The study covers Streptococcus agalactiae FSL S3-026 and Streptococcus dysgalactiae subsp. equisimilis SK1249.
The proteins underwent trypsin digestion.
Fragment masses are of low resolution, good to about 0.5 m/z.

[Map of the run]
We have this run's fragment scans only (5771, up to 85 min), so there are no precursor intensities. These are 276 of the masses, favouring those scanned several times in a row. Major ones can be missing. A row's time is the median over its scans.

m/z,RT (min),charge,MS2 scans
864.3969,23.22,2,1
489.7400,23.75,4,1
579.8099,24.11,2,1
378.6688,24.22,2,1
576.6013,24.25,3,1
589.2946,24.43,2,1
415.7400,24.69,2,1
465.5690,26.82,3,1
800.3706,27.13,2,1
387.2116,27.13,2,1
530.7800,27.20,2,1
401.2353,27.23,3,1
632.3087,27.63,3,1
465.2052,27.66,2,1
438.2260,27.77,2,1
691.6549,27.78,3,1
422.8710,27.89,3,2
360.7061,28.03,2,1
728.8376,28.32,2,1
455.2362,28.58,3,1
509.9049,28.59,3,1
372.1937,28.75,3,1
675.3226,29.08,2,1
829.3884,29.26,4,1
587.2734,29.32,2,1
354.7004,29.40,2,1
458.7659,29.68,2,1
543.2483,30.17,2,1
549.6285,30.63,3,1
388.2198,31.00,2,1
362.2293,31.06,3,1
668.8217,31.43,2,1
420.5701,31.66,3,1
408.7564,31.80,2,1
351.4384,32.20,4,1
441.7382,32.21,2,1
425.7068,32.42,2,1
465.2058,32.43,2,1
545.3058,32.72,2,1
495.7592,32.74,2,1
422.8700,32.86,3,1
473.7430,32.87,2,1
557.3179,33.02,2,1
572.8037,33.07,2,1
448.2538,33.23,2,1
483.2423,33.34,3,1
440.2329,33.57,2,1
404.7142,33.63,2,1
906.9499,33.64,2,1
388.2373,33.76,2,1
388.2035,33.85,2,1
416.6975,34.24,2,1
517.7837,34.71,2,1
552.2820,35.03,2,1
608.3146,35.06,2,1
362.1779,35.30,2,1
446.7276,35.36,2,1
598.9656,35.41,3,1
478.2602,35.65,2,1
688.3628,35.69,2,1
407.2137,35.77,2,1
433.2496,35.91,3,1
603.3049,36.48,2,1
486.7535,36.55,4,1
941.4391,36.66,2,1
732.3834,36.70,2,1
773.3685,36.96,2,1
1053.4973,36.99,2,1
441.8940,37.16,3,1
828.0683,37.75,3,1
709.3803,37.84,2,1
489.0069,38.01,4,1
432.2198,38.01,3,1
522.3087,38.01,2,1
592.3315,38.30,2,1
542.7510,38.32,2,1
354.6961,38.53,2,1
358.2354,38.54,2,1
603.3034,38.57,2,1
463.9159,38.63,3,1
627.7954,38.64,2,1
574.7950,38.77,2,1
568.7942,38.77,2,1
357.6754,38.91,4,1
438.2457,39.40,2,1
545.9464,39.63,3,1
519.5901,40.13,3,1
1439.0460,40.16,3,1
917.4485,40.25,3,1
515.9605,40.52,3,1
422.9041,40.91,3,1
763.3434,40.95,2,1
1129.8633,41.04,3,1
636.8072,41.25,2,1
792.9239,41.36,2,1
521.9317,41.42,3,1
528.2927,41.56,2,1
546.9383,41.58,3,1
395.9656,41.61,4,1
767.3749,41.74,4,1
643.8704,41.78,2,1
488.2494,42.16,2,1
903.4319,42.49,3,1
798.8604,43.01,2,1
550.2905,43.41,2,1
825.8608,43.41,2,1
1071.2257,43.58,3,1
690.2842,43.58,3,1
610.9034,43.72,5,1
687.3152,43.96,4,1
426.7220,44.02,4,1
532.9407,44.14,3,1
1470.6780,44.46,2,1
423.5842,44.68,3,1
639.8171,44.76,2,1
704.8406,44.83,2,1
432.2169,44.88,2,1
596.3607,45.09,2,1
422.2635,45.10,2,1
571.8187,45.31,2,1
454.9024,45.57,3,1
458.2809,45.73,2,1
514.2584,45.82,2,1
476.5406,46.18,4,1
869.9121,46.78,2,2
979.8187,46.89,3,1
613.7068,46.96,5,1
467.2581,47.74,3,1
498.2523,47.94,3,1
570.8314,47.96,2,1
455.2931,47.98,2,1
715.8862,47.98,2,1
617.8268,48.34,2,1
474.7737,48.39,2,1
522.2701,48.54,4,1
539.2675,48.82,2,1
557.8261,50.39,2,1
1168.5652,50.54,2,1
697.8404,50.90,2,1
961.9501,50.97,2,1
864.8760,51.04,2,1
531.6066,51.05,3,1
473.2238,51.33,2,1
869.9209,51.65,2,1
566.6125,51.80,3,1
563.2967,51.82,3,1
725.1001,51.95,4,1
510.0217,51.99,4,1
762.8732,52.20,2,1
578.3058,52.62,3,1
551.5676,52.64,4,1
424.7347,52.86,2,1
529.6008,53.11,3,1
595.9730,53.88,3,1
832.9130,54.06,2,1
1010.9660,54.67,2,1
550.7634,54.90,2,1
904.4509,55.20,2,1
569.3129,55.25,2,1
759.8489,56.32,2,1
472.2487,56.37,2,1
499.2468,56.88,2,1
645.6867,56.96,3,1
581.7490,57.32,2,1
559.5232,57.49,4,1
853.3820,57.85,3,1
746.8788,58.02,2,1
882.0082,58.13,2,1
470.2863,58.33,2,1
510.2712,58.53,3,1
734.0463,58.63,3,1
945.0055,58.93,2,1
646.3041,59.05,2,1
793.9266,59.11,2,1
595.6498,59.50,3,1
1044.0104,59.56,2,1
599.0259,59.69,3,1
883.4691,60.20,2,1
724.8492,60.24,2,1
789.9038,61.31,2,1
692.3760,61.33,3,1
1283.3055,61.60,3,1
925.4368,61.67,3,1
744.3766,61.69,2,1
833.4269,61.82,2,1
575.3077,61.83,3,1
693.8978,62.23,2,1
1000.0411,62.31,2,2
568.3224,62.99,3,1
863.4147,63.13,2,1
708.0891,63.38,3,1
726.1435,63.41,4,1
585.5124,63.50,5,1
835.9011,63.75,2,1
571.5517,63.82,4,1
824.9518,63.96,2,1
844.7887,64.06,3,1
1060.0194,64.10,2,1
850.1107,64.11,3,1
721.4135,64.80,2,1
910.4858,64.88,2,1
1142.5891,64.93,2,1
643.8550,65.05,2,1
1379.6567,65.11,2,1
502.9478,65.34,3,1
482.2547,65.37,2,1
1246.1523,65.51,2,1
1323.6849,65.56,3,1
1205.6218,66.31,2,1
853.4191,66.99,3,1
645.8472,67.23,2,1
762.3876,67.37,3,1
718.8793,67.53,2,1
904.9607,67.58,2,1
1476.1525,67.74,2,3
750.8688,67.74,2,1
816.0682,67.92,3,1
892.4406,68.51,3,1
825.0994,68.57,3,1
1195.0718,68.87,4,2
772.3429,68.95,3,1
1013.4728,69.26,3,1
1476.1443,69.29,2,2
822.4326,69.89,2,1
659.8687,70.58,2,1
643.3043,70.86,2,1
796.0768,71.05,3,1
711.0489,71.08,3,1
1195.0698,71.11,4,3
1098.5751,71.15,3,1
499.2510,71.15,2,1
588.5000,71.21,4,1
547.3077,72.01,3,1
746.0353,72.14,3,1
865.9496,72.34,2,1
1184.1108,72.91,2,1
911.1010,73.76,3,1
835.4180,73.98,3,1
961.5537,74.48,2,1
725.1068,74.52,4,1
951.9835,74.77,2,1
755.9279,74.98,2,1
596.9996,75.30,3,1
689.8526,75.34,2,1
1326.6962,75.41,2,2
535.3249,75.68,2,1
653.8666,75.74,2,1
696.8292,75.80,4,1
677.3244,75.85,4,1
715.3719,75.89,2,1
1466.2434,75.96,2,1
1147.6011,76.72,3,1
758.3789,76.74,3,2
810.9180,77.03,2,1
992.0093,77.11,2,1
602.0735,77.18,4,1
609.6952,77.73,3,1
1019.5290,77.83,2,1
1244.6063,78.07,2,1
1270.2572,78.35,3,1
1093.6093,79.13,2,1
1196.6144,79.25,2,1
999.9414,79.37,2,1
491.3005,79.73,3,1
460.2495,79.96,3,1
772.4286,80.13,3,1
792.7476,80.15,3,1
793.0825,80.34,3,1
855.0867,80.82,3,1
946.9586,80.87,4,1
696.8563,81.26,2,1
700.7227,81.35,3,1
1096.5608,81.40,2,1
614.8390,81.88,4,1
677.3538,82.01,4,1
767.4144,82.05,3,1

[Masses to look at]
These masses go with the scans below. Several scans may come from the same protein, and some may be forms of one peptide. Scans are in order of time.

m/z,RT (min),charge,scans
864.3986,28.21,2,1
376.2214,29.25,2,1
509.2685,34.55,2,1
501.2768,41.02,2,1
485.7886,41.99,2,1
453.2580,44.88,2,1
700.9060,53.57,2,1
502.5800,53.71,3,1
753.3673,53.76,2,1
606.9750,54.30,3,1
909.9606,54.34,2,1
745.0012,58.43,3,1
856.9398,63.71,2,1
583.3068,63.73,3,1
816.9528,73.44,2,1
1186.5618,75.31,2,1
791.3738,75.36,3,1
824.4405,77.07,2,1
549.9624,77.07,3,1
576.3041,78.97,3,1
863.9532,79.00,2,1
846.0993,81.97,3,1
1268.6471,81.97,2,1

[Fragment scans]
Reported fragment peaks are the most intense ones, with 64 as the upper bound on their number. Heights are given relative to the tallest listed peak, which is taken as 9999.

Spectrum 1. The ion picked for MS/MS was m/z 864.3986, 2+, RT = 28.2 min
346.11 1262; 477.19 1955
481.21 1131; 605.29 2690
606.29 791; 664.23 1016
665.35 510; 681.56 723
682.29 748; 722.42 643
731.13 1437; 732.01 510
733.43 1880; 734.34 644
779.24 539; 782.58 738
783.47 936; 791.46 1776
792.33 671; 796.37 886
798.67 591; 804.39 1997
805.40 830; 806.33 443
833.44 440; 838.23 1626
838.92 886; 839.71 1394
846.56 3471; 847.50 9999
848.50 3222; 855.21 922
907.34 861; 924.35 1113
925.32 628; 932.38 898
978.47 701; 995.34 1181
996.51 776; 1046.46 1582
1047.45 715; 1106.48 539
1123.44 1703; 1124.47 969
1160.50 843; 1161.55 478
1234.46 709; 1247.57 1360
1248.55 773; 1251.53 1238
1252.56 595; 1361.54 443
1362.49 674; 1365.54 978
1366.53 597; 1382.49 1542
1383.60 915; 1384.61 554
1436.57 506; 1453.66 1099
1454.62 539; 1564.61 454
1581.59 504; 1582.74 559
Explained peaks: nothing assigned
Peptide call: no confident match

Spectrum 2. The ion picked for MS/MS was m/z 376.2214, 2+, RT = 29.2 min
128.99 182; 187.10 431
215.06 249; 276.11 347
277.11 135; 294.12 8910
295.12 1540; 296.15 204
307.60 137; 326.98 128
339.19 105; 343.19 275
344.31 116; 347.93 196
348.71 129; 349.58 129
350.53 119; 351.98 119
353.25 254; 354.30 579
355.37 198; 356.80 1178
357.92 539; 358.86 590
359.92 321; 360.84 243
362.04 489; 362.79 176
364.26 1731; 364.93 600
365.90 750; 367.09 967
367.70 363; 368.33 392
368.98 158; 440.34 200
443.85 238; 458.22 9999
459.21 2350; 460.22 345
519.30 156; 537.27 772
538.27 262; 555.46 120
Explained peaks: nothing assigned
Peptide call: no peptide assigned

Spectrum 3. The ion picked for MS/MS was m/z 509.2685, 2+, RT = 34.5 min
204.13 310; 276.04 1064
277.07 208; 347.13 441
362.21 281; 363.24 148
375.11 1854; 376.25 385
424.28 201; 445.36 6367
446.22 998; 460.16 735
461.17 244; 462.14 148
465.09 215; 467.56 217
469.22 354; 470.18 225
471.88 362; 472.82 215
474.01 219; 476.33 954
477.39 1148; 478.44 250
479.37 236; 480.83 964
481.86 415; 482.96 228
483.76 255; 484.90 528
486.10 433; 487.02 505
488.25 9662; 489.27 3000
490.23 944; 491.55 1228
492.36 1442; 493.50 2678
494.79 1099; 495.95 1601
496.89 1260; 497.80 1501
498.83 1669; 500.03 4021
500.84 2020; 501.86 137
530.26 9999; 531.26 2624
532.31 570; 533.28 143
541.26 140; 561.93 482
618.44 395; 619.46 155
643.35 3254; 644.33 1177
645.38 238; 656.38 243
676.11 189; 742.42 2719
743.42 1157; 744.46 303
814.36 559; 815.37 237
Explained peaks:
204.13	y2 +GK
362.21	y4 +GT
530.26	y6 +PA
643.35	y7 +L
742.42	y8 +V
445.36	y9^2+ +M(ox)
480.83	y10^2+ +A
276.04	b3 +GAM(ox)
375.11	b4 +V
488.25	b5 +L
656.38	b7 +PA
814.36	b9 +GT
347.13	a4
500.03	precursor-H2O^2+
376.25	b4 isotope
489.27	b5 isotope
531.26	y6 isotope
644.33	y7 isotope
743.42	y8 isotope
815.37	b9 isotope
Peptide call: GAM(ox)VLPAGTGK (good, 90%)

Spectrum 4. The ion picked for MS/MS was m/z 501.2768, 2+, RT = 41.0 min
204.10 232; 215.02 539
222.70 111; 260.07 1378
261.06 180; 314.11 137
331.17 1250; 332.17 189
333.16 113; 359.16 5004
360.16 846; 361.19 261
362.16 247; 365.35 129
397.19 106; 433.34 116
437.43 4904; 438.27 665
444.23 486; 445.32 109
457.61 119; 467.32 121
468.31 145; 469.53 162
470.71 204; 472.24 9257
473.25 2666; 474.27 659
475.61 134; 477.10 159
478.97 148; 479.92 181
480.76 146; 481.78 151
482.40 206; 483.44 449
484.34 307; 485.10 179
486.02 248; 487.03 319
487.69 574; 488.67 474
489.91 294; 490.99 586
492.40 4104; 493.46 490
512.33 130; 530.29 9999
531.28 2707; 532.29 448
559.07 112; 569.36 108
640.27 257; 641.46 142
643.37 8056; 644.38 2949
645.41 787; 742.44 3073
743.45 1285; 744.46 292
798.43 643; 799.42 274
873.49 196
Compared with scan 3, the neutral mass is about 15.98 Da lighter. Recurring here: that scan's y2, y4, y6, y7 and y8. Shifted by that mass: that scan's b3 to 260.07, b4 to 359.16, b5 to 472.24, b7 to 640.27, b9 to 798.43.
Explained peaks:
204.10	y2 +GK
362.16	y4 +GT
530.29	y6 +PA
643.37	y7 +L
742.44	y8 +V
437.43	y9^2+ +M
260.07	b3 +GAM
359.16	b4 +V
472.24	b5 +L
640.27	b7 +PA
798.43	b9 +GT
331.17	a4
444.23	a5
492.40	precursor-H2O^2+
360.16	b4 isotope
473.25	b5 isotope
531.28	y6 isotope
641.46	b7 isotope
644.38	y7 isotope
743.45	y8 isotope
799.42	b9 isotope
Peptide call: GAMVLPAGTGK (firm, 99%)

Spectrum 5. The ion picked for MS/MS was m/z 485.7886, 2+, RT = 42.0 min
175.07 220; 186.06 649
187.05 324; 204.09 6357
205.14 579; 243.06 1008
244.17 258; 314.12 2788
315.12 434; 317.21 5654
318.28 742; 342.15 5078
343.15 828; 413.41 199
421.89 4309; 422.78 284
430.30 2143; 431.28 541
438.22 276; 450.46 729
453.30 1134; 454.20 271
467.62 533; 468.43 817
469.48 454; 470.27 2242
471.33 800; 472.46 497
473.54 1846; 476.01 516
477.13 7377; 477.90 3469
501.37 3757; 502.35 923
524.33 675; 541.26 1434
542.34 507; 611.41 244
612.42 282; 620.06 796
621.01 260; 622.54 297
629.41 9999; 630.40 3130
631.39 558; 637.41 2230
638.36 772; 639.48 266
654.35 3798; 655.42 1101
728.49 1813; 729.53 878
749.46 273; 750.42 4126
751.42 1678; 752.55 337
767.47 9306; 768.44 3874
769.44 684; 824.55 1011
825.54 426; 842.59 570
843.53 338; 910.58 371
Explained peaks:
204.09	y2 +GK
317.21	y3 +I
430.30	y4 +L
501.37	y5 +A
629.41	y6 +Q
728.49	y7 +V
842.59	y8 +N
421.89	y8^2+
450.46	y9^2+ +G
243.06	b3 +AGN
342.15	b4 +V
470.27	b5 +Q
541.26	b6 +A
654.35	b7 +L
767.47	b8 +I
824.55	b9 +G
186.06	y2-H2O
413.41	y4-NH3
611.41	y6-H2O
612.42	y6-NH3
453.30	b5-NH3
524.33	b6-NH3
637.41	b7-NH3
749.46	b8-H2O
750.42	b8-NH3
314.12	a4
477.13	precursor-H2O^2+
431.28	y4 isotope
454.20	b5-NH3 isotope
471.33	b5 isotope
502.35	y5 isotope
542.34	b6 isotope
630.40	y6 isotope
638.36	b7-NH3 isotope
655.42	b7 isotope
729.53	y7 isotope
751.42	b8-NH3 isotope
768.44	b8 isotope
843.53	y8 isotope
Peptide call: AGNVQALIGK (firm, 99%)

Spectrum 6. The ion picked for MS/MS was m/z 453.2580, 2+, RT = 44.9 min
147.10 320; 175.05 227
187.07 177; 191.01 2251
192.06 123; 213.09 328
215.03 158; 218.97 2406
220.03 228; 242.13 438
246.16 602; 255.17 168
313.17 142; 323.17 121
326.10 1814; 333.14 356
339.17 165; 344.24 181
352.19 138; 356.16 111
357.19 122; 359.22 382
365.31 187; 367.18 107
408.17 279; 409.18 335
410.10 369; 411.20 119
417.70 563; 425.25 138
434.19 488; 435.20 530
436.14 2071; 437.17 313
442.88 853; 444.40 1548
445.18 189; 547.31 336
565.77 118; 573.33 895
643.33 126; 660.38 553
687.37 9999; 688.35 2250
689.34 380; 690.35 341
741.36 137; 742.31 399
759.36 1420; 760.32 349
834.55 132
Explained peaks:
147.10	y1 +K
246.16	y2 +V
359.22	y3 +I
573.33	y5 +DV
687.37	y6 +N
417.70	y7^2+ +F
218.97	b2 +AF
333.14	b3 +N
547.31	b5 +DV
660.38	b6 +I
759.36	b7 +V
742.31	b7-NH3
191.01	a2
444.40	precursor-H2O^2+
688.35	y6 isotope
760.32	b7 isotope
Peptide call: AFNDVIVK (firm, 99%)

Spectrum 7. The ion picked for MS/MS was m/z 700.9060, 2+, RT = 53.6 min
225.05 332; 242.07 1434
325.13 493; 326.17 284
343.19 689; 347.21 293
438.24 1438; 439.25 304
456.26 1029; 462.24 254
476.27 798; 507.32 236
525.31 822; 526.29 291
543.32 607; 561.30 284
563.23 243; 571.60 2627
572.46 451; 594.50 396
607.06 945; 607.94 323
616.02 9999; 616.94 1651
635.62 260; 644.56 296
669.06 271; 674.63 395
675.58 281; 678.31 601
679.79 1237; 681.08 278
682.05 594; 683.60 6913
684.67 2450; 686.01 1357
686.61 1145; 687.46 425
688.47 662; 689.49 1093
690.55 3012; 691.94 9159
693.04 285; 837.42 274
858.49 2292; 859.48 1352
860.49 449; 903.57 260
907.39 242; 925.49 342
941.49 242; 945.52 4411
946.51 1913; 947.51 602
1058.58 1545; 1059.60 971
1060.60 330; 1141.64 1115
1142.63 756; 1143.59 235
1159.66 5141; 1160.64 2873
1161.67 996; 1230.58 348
Explained peaks:
347.21	y3 +SLK
476.27	y4 +E
1159.66	y10
644.56	y11^2+ +K
242.07	b2 +IK
925.49	b8
1141.64	b10 +ES
225.05	b2-NH3
343.19	a3
456.26	a4
691.94	precursor-H2O^2+
1160.64	y10 isotope
Peptide call: IKELEAQIESLK (speculative, 25%) / other (fair, 75%)

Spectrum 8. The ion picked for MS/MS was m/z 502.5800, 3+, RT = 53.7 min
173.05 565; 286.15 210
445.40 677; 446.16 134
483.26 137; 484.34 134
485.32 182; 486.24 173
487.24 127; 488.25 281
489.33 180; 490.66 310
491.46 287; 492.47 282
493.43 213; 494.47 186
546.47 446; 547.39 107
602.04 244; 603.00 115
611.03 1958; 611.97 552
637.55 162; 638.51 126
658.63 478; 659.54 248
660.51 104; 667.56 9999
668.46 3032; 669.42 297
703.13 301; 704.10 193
Explained peaks:
546.47	y8^2+
611.03	y9^2+ +E
667.56	y10^2+ +I
703.13	y11^2+ +A
173.05	b2 +TA
286.15	b3 +I
Peptide call: TAIEWMHTFNQK (firm, 98%)

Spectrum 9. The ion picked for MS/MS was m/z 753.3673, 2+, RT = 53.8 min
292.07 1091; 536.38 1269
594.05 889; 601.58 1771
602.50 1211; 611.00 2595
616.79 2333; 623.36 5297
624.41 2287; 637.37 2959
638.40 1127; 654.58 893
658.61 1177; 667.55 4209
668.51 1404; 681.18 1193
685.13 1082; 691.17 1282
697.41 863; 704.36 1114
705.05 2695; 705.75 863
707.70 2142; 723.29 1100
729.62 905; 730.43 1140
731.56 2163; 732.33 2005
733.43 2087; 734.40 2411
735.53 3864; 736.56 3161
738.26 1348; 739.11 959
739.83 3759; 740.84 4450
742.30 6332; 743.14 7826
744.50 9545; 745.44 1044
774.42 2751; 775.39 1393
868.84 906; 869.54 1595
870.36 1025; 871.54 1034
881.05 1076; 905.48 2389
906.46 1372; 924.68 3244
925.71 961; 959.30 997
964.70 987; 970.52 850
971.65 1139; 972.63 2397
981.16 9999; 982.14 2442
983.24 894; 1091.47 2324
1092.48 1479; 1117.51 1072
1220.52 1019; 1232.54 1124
Explained peaks:
536.38	y4
637.37	y5 +T
774.42	y6 +H
905.48	y7 +M
1091.47	y8 +W
1220.52	y9 +E
611.00	y9^2+
667.55	y10^2+ +I
869.54	b7
970.52	b8 +T
1117.51	b9 +F
744.50	precursor-H2O^2+
638.40	y5 isotope
775.39	y6 isotope
870.36	b7 isotope
906.46	y7 isotope
1092.48	y8 isotope
Peptide call: TAIEWMHTFNQK (firm, 99%)

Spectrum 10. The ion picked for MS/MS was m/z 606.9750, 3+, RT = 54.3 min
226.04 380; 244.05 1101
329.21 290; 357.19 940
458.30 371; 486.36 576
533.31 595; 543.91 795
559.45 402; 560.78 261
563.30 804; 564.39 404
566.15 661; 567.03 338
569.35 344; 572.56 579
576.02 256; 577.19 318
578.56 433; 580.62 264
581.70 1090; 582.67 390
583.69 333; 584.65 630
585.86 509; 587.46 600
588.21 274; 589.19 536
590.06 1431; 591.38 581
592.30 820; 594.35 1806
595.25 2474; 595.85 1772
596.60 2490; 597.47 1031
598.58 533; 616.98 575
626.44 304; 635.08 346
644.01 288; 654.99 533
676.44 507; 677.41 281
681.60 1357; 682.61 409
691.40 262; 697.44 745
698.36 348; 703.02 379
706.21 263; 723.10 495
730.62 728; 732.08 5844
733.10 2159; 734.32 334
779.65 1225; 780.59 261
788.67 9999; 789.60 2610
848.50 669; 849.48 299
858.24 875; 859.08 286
Explained peaks:
533.31	y5
848.50	y8 +DSL
681.60	y12^2+
732.08	y13^2+ +T
788.67	y14^2+ +L
244.05	b2 +NE
357.19	b3 +L
458.30	b4 +T
858.24	b7 +EDR
329.21	a3
849.48	y8 isotope
859.08	b7 isotope
Peptide call: NELTEDRIDSLVDATK (firm, 99%)

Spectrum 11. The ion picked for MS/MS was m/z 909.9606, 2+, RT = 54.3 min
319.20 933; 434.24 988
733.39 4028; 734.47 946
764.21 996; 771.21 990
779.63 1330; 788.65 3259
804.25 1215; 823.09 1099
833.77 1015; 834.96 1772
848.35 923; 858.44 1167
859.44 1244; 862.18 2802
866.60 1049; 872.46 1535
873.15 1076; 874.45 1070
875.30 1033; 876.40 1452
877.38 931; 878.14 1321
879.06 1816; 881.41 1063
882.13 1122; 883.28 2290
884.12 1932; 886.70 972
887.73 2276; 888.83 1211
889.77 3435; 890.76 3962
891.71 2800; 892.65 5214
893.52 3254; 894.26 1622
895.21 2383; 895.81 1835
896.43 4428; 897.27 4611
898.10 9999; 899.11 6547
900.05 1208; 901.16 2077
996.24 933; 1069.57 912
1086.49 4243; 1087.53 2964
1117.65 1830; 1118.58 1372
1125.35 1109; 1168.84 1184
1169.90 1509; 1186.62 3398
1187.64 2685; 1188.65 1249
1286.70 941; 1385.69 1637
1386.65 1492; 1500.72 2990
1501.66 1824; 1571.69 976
The same neutral mass as scan 10, in a different charge state and at about the same time. Recurring here: that scan's b7, y8 and y14^2+.
Explained peaks:
319.20	y3 +ATK
434.24	y4 +D
733.39	y7 +SLV
848.35	y8 +D
1117.65	y10 +RI
788.65	y14^2+
858.44	b7
1086.49	b9 +ID
1286.70	b11 +SL
1385.69	b12 +V
1500.72	b13 +D
1571.69	b14 +A
1069.57	b9-NH3
901.16	precursor-H2O^2+
734.47	y7 isotope
1087.53	b9 isotope
1118.58	y10 isotope
1386.65	b12 isotope
1501.66	b13 isotope
Peptide call: NELTEDRIDSLVDATK (firm, 99%)

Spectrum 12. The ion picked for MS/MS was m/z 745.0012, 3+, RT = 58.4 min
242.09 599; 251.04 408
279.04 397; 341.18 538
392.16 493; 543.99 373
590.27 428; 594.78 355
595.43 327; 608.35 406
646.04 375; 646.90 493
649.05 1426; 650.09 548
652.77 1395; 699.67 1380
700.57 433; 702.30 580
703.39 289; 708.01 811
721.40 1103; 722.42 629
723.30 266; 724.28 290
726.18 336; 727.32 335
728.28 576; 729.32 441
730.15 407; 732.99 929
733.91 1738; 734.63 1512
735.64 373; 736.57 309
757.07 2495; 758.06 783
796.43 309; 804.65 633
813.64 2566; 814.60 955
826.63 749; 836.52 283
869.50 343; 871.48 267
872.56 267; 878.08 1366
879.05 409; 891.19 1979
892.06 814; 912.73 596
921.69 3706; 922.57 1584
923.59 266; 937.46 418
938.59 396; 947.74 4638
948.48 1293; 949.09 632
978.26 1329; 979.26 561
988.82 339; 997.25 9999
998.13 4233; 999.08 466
Explained peaks:
649.05	y13^2+
699.67	y14^2+ +T
757.07	y15^2+ +D
813.64	y16^2+ +L
878.08	y17^2+ +E
921.69	y18^2+ +S
978.26	y19^2+ +L
279.04	b2 +DY
392.16	b3 +L
608.35	b5 +SE
721.40	b6 +L
836.52	b7 +D
937.46	b8 +T
590.27	b5-H2O
251.04	a2
722.42	b6 isotope
Peptide call: DYLSELDTPIGDGDHGGNMAR (firm, 99%)

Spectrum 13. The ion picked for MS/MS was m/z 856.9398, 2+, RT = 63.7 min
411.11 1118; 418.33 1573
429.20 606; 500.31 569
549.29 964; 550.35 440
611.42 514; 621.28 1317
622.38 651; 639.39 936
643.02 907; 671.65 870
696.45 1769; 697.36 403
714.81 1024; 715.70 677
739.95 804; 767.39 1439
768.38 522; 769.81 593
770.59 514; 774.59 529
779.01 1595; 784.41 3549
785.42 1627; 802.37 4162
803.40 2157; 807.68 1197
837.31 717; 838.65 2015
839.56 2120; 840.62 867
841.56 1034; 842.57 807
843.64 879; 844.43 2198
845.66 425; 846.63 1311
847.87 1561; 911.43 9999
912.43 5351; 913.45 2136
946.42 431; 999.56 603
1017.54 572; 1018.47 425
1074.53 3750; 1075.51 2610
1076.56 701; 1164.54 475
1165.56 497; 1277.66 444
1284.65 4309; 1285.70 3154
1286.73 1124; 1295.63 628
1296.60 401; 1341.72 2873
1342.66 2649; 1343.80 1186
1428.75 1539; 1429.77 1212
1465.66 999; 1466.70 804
Explained peaks:
418.33	y4
549.29	y5 +M
696.45	y6 +F
767.39	y7 +A
911.43	y9 +GS
1074.53	y10 +Y
1284.65	y12 +PL
643.02	y12^2+
1341.72	y13 +G
671.65	y13^2+
1428.75	y14 +S
714.81	y14^2+
779.01	y16^2+ +GA
807.68	y17^2+ +G
429.20	b6
639.39	b8 +PL
802.37	b9 +Y
946.42	b11 +GS
1017.54	b12 +A
1164.54	b13 +F
1295.63	b14 +M
1465.66	b16 +GI
411.11	b6-H2O
621.28	b8-H2O
784.41	b9-H2O
999.56	b12-H2O
1277.66	b14-H2O
611.42	a8
847.87	precursor-H2O^2+
550.35	y5 isotope
622.38	b8-H2O isotope
697.36	y6 isotope
768.38	y7 isotope
785.42	b9-H2O isotope
803.40	b9 isotope
912.43	y9 isotope
1018.47	b12 isotope
1075.51	y10 isotope
1285.70	y12 isotope
1296.60	b14 isotope
1342.66	y13 isotope
1429.77	y14 isotope
1466.70	b16 isotope
Peptide call: VGGASGPLYGSAFMGITK (firm, 99%)

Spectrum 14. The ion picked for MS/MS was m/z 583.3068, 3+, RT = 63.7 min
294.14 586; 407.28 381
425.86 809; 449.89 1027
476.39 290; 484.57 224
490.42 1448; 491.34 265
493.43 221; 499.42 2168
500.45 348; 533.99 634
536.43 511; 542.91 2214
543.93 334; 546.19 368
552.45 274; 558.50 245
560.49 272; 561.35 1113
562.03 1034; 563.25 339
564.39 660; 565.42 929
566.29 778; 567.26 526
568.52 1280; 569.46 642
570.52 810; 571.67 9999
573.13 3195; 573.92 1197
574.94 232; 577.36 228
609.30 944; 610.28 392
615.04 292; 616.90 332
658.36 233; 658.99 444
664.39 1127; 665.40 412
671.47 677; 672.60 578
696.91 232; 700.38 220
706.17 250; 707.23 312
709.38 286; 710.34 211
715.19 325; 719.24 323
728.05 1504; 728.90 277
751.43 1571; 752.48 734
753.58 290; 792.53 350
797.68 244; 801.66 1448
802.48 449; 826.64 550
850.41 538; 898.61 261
Explained peaks:
294.14	y2 +FK
407.28	y3 +L
664.39	y6 +SGL
751.43	y7 +S
898.61	y8 +F
449.89	y8^2+
570.52	y11^2+ +PGS
609.30	b6
850.41	b9 +PGS
425.86	b9^2+
499.42	b10^2+ +F
542.91	b11^2+ +S
728.05	b15^2+
801.66	b16^2+ +F
561.35	y11-H2O^2+
490.42	b10-H2O^2+
610.28	b6 isotope
665.40	y6 isotope
752.48	y7 isotope
Peptide call: SVGHIDPGSFSSGLLFK (firm, 99%)

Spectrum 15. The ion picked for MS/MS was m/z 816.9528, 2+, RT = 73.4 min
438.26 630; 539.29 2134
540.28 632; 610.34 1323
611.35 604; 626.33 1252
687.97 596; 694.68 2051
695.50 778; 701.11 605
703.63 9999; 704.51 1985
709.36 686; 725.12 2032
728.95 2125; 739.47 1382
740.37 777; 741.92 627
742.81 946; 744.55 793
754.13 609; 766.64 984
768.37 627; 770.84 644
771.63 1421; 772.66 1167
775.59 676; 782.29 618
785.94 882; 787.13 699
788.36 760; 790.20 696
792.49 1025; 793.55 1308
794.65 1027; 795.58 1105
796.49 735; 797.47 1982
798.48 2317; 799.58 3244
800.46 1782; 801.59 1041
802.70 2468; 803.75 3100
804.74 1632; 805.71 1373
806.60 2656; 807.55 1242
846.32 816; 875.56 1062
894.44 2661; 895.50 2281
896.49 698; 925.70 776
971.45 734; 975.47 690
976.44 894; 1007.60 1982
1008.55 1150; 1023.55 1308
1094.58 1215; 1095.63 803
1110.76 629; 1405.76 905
Explained peaks:
438.26	y4
539.29	y5 +T
610.34	y6 +A
709.36	y7 +V
894.44	y9 +AN
1007.60	y10 +I
1405.76	y14
703.63	y14^2+
626.33	b6
739.47	b7 +I
1023.55	b10 +ANV
1094.58	b11 +A
792.49	b8-H2O
793.55	b8-NH3
540.28	y5 isotope
611.35	y6 isotope
740.37	b7 isotope
1008.55	y10 isotope
1095.63	b11 isotope
Peptide call: INPTSLIANVATFSGK (good, 90%)

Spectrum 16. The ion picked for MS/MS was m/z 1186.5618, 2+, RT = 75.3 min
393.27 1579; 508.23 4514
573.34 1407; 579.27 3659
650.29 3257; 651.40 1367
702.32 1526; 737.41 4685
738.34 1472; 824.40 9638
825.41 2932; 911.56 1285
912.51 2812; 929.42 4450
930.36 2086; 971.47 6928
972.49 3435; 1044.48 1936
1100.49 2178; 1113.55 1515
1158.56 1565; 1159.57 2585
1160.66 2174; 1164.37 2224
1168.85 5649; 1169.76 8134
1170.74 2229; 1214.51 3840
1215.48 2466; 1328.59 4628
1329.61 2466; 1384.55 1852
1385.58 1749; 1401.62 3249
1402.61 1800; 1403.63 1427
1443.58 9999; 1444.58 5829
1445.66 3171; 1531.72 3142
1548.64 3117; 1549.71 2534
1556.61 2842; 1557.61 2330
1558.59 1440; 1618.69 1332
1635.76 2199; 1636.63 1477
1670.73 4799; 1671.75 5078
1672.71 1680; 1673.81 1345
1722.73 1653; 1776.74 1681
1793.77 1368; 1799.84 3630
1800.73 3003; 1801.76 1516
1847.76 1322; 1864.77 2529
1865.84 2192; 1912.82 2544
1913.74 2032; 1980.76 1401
Explained peaks:
393.27	y3 +VFK
508.23	y4 +D
579.27	y5 +A
650.29	y6 +A
737.41	y7 +S
824.40	y8 +S
971.47	y9 +F
1100.49	y10 +E
1214.51	y11 +N
1328.59	y12 +N
1443.58	y13 +D
1556.61	y14 +L
1670.73	y15 +N
1799.84	y16 +E
1912.82	y17 +I
573.34	b6
702.32	b7 +E
929.42	b9 +NL
1044.48	b10 +D
1158.56	b11 +N
1401.62	b13 +NE
1548.64	b14 +F
1635.76	b15 +S
1722.73	b16 +S
1793.77	b17 +A
1864.77	b18 +A
911.56	b9-H2O
912.51	b9-NH3
1384.55	b13-NH3
1618.69	b15-NH3
1776.74	b17-NH3
1847.76	b18-NH3
651.40	y6 isotope
738.34	y7 isotope
825.41	y8 isotope
930.36	b9 isotope
972.49	y9 isotope
1215.48	y11 isotope
1329.61	y12 isotope
1385.58	b13-NH3 isotope
1402.61	b13 isotope
1444.58	y13 isotope
1549.71	b14 isotope
1557.61	y14 isotope
1636.63	b15 isotope
1671.75	y15 isotope
1800.73	y16 isotope
1865.84	b18 isotope
1913.74	y17 isotope
Peptide call: GMTAVIENLDNNEFSSAADVFK (firm, 99%)

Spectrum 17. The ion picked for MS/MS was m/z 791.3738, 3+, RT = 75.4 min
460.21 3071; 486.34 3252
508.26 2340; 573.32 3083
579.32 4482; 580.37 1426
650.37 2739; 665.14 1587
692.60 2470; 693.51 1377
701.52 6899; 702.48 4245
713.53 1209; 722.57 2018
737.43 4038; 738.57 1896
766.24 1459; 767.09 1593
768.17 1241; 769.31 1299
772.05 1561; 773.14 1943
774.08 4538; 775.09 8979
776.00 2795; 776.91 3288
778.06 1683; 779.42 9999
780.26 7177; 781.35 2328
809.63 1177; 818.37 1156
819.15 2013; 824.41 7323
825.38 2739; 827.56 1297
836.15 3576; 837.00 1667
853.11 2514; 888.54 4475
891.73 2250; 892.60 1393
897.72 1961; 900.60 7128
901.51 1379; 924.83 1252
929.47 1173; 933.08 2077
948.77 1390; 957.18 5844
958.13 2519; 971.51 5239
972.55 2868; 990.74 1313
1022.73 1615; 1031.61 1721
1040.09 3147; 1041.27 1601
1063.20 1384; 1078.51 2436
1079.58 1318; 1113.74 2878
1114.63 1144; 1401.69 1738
Same neutral mass as scan 16, at another charge and at about the same time. Recurring here: that scan's b9, b13, y4, y5, y6, y7, y8 and y9.
Explained peaks:
508.26	y4
579.32	y5 +A
650.37	y6 +A
737.43	y7 +S
824.41	y8 +S
971.51	y9 +F
486.34	y9^2+
665.14	y12^2+ +NNE
722.57	y13^2+ +D
836.15	y15^2+ +NL
900.60	y16^2+ +E
957.18	y17^2+ +I
460.21	b5
573.32	b6 +I
929.47	b9 +ENL
1401.69	b13
701.52	b13^2+
775.09	b14^2+ +F
818.37	b15^2+ +S
897.72	b17^2+ +SA
933.08	b18^2+ +A
990.74	b19^2+ +D
1040.09	b20^2+ +V
1113.74	b21^2+ +F
713.53	y13-H2O^2+
853.11	b16-H2O^2+
888.54	b17-H2O^2+
580.37	y5 isotope
738.57	y7 isotope
825.38	y8 isotope
972.55	y9 isotope
Peptide call: GMTAVIENLDNNEFSSAADVFK (firm, 99%)

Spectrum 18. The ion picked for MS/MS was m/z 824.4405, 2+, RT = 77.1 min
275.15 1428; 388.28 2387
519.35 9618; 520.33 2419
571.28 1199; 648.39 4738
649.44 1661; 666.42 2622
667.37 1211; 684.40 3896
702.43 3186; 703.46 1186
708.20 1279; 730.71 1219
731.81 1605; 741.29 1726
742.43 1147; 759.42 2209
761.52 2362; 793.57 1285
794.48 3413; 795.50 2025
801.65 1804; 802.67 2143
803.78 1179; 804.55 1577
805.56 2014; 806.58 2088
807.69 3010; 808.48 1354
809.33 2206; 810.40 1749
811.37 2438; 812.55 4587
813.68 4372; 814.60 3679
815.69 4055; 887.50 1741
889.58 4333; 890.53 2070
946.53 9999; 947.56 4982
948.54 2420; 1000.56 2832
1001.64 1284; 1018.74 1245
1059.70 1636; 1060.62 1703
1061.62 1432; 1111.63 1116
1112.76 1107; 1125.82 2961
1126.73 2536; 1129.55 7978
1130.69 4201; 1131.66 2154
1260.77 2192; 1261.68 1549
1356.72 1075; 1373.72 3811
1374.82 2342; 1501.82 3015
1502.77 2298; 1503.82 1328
Explained peaks:
275.15	y2 +QK
388.28	y3 +I
519.35	y4 +M
648.39	y5 +E
761.52	y6 +L
889.58	y8 +AG
946.53	y9 +G
1059.70	y10 +L
1130.69	y11 +A
730.71	y14^2+ +ISE
702.43	b7
759.42	b8 +G
887.50	b10 +AG
1000.56	b11 +L
1129.55	b12 +E
1260.77	b13 +M
1373.72	b14 +I
1501.82	b15 +Q
571.28	b6-H2O
684.40	b7-H2O
812.55	b9-H2O
1111.63	b12-H2O
815.69	precursor-H2O^2+
520.33	y4 isotope
649.44	y5 isotope
703.46	b7 isotope
890.53	y8 isotope
947.56	y9 isotope
1001.64	b11 isotope
1131.66	y11 isotope
1261.68	b13 isotope
1374.82	b14 isotope
1502.77	b15 isotope
Peptide call: STISEALGAGLEMIQK (firm, 99%)

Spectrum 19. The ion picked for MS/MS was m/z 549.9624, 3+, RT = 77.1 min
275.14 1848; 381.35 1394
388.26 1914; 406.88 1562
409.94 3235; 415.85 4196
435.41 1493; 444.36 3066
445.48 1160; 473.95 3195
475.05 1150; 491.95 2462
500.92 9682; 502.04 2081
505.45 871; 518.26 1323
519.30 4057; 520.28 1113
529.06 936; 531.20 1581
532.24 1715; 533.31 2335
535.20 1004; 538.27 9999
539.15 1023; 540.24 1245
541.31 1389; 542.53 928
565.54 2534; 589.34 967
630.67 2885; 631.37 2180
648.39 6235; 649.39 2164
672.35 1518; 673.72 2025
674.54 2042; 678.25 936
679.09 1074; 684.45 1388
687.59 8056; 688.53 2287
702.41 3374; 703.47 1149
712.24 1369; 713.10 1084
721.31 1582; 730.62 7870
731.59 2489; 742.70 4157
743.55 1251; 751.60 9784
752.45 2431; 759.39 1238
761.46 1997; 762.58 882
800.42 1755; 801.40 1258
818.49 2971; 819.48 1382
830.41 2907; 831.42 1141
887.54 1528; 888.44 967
Same neutral mass as scan 18, in a different charge state and at about the same time. The peaks in common include scan 18's b8, b10, y2, y3, y4, y5, y6 and y14^2+.
Explained peaks:
275.14	y2 +QK
388.26	y3 +I
519.30	y4 +M
648.39	y5 +E
761.46	y6 +L
818.49	y7 +G
409.94	y7^2+
473.95	y9^2+ +GA
730.62	y14^2+
518.26	b5
589.34	b6 +A
702.41	b7 +L
759.39	b8 +G
830.41	b9 +A
415.85	b9^2+
887.54	b10 +G
444.36	b10^2+
500.92	b11^2+ +L
565.54	b12^2+ +E
687.59	b14^2+ +MI
751.60	b15^2+ +Q
742.70	b15-H2O^2+
630.67	y12^2+ or b13^2+
520.28	y4 isotope
649.39	y5 isotope
703.47	b7 isotope
762.58	y6 isotope
819.48	y7 isotope
831.42	b9 isotope
888.44	b10 isotope
Peptide call: STISEALGAGLEMIQK (firm, 99%)

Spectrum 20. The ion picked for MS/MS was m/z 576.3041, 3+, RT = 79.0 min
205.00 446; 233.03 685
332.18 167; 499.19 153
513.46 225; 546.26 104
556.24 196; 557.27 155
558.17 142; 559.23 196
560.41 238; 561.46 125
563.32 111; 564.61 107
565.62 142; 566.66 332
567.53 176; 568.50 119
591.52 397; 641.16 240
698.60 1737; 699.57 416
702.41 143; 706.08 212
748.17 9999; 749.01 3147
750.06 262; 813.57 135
Explained peaks:
591.52	y10^2+
641.16	y11^2+ +V
698.60	y12^2+ +D
748.17	y13^2+ +V
233.03	b2 +TM
513.46	b9^2+
205.00	a2
Peptide call: TMVDVWHGVIEAIEK (good, 90%)

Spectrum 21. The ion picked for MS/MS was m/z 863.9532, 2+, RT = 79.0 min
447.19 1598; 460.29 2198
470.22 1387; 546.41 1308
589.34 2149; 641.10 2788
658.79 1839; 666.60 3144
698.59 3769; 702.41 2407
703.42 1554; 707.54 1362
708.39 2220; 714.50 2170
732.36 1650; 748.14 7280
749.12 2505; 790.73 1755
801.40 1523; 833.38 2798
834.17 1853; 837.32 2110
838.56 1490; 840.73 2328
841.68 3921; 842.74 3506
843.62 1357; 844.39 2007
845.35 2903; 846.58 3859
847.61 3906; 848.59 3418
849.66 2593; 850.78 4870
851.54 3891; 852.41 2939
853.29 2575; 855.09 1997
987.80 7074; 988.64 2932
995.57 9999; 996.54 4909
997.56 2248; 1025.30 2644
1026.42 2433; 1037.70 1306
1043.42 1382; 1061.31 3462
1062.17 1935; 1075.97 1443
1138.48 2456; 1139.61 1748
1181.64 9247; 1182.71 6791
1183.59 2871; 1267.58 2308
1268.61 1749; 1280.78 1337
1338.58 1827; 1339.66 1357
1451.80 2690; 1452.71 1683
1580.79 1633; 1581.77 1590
Same neutral mass as scan 20, in a different charge state and at about the same time. Shared peaks include scan 20's y11^2+, y12^2+ and y13^2+.
Explained peaks:
460.29	y4
589.34	y5 +E
702.41	y6 +I
801.40	y7 +V
995.57	y9 +HG
1181.64	y10 +W
1280.78	y11 +V
641.10	y11^2+
698.59	y12^2+ +D
748.14	y13^2+ +V
447.19	b4
546.41	b5 +V
732.36	b6 +W
1025.30	b9 +HGV
1138.48	b10 +I
1267.58	b11 +E
1338.58	b12 +A
1451.80	b13 +I
1580.79	b14 +E
714.50	b6-H2O
855.09	precursor-H2O^2+
996.54	y9 isotope
1139.61	b10 isotope
1182.71	y10 isotope
1268.61	b11 isotope
1339.66	b12 isotope
1452.71	b13 isotope
1581.77	b14 isotope
Peptide call: TMVDVWHGVIEAIEK (good, 90%)

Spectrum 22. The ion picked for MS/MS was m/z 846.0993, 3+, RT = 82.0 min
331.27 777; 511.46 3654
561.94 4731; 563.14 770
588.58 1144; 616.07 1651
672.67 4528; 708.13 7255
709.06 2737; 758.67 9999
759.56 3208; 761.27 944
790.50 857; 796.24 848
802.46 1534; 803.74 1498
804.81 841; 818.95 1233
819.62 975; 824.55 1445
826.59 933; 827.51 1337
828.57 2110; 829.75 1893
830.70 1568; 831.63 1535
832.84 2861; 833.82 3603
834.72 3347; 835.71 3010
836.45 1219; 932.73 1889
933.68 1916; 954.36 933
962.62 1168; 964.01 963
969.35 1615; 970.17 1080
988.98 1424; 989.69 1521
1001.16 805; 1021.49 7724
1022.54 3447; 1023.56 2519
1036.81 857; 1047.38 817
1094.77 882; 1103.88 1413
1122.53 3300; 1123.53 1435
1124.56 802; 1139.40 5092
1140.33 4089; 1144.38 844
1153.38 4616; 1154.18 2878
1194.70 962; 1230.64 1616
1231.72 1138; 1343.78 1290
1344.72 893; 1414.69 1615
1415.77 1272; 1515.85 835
Explained peaks:
331.27	y3 +VGR
1021.49	y9
511.46	y9^2+
1122.53	y10 +T
561.94	y10^2+
1230.64	b11
616.07	b11^2+
1343.78	b12 +I
672.67	b12^2+
1414.69	b13 +A
708.13	b13^2+
1515.85	b14 +T
758.67	b14^2+
1047.38	b19^2+
1103.88	b20^2+ +L
1153.38	b21^2+ +V
1094.77	b20-H2O^2+
1022.54	y9 isotope
1123.53	y10 isotope
1231.72	b11 isotope
1344.72	b12 isotope
1415.77	b13 isotope
Peptide call: IQGGWLDFDVVIATPDM(ox)M(ox)ALVGR (tentative, 60%) / other (tentative, 40%)

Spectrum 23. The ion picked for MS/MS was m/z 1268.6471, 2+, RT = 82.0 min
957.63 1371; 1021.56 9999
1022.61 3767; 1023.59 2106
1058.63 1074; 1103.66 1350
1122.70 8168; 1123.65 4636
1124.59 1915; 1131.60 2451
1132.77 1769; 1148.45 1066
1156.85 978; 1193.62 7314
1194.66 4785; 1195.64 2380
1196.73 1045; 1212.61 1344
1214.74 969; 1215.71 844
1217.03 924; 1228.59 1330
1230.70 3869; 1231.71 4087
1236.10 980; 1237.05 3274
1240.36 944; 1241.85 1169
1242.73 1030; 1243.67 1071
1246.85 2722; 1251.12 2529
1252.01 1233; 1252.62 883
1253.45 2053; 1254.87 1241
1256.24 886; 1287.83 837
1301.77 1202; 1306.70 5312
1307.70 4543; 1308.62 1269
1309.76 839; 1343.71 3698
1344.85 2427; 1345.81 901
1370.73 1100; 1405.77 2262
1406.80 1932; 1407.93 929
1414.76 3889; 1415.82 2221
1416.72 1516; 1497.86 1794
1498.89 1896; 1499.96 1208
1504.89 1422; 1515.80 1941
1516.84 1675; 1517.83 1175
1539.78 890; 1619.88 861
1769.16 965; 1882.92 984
Explained peaks:
1021.56	y9
1122.70	y10 +T
1193.62	y11 +A
1306.70	y12 +I
1405.77	y13 +V
1504.89	y14 +V
1619.88	y15 +D
1131.60	b10
1230.70	b11 +V
1343.71	b12 +I
1414.76	b13 +A
1515.80	b14 +T
1212.61	b11-H2O
1497.86	b14-H2O
1498.89	b14-NH3
1103.66	a10
1022.61	y9 isotope
1123.65	y10 isotope
1132.77	b10 isotope
1194.66	y11 isotope
1307.70	y12 isotope
1344.85	b12 isotope
1406.80	y13 isotope
1415.82	b13 isotope
1499.96	b14-NH3 isotope
1516.84	b14 isotope
Peptide call: IQGGWLDFDVVIATPDM(ox)M(ox)ALVGR (good, 90%)

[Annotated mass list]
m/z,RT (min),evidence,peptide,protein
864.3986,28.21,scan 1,unassigned,-
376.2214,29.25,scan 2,unassigned,-
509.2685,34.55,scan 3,GAM(ox)VLPAGTGK,rplA
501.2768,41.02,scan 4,GAMVLPAGTGK,rplA
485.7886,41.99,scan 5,AGNVQALIGK,rplA
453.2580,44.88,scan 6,AFNDVIVK,rplA
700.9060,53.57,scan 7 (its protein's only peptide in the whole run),IKELEAQIESLK (only a guess),"Membrane protein (A0AAE9U253), if the peptide is right (rests on one peptide)"
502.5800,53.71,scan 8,TAIEWMHTFNQK,phosphoenolpyruvate--glycerone phosphotransferase (Q8DY42)
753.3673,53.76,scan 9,TAIEWMHTFNQK,phosphoenolpyruvate--glycerone phosphotransferase (Q8DY42)
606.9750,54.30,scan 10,NELTEDRIDSLVDATK,phosphoenolpyruvate--glycerone phosphotransferase (Q8DY42)
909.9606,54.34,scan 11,NELTEDRIDSLVDATK,phosphoenolpyruvate--glycerone phosphotransferase (Q8DY42)
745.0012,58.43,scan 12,DYLSELDTPIGDGDHGGNMAR,phosphoenolpyruvate--glycerone phosphotransferase (Q8DY42)
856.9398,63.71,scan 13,VGGASGPLYGSAFMGITK,phosphoenolpyruvate--glycerone phosphotransferase (Q8DY42)
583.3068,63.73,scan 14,SVGHIDPGSFSSGLLFK,phosphoenolpyruvate--glycerone phosphotransferase (Q8DY42)
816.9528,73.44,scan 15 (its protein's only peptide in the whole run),INPTSLIANVATFSGK,"Peptidase, M23/M37 family (A0AB38VJI7) (rests on one peptide)"
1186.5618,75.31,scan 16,GMTAVIENLDNNEFSSAADVFK,phosphoenolpyruvate--glycerone phosphotransferase (Q8DY42)
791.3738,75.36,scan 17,GMTAVIENLDNNEFSSAADVFK,phosphoenolpyruvate--glycerone phosphotransferase (Q8DY42)
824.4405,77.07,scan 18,STISEALGAGLEMIQK,phosphoenolpyruvate--glycerone phosphotransferase (Q8DY42)
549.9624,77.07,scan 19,STISEALGAGLEMIQK,phosphoenolpyruvate--glycerone phosphotransferase (Q8DY42)
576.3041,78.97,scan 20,TMVDVWHGVIEAIEK,phosphoenolpyruvate--glycerone phosphotransferase (Q8DY42)
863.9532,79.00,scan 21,TMVDVWHGVIEAIEK,phosphoenolpyruvate--glycerone phosphotransferase (Q8DY42)
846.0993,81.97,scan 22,IQGGWLDFDVVIATPDM(ox)M(ox)ALVGR (uncertain),"rplA, if the peptide is right"
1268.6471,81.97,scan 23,IQGGWLDFDVVIATPDM(ox)M(ox)ALVGR,rplA

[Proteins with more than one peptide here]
- Scans 3, 4, 5, 6 and 23: 4 peptides of Large ribosomal subunit protein uL1 (rplA, P66093). These scans cover residues 61-71, 104-126, 168-177 and 191-198 of its 229 residues. Scan 22 may belong here too.
- Scans 8, 9, 10, 11, 12, 13, 14, 16, 17, 18, 19, 20 and 21: 8 peptides of phosphoenolpyruvate--glycerone phosphotransferase (SAG1651, Q8DY42). These scans cover residues 5-16, 22-64, 74-91, 97-112, 122-152 and 168-184 of its 192 residues.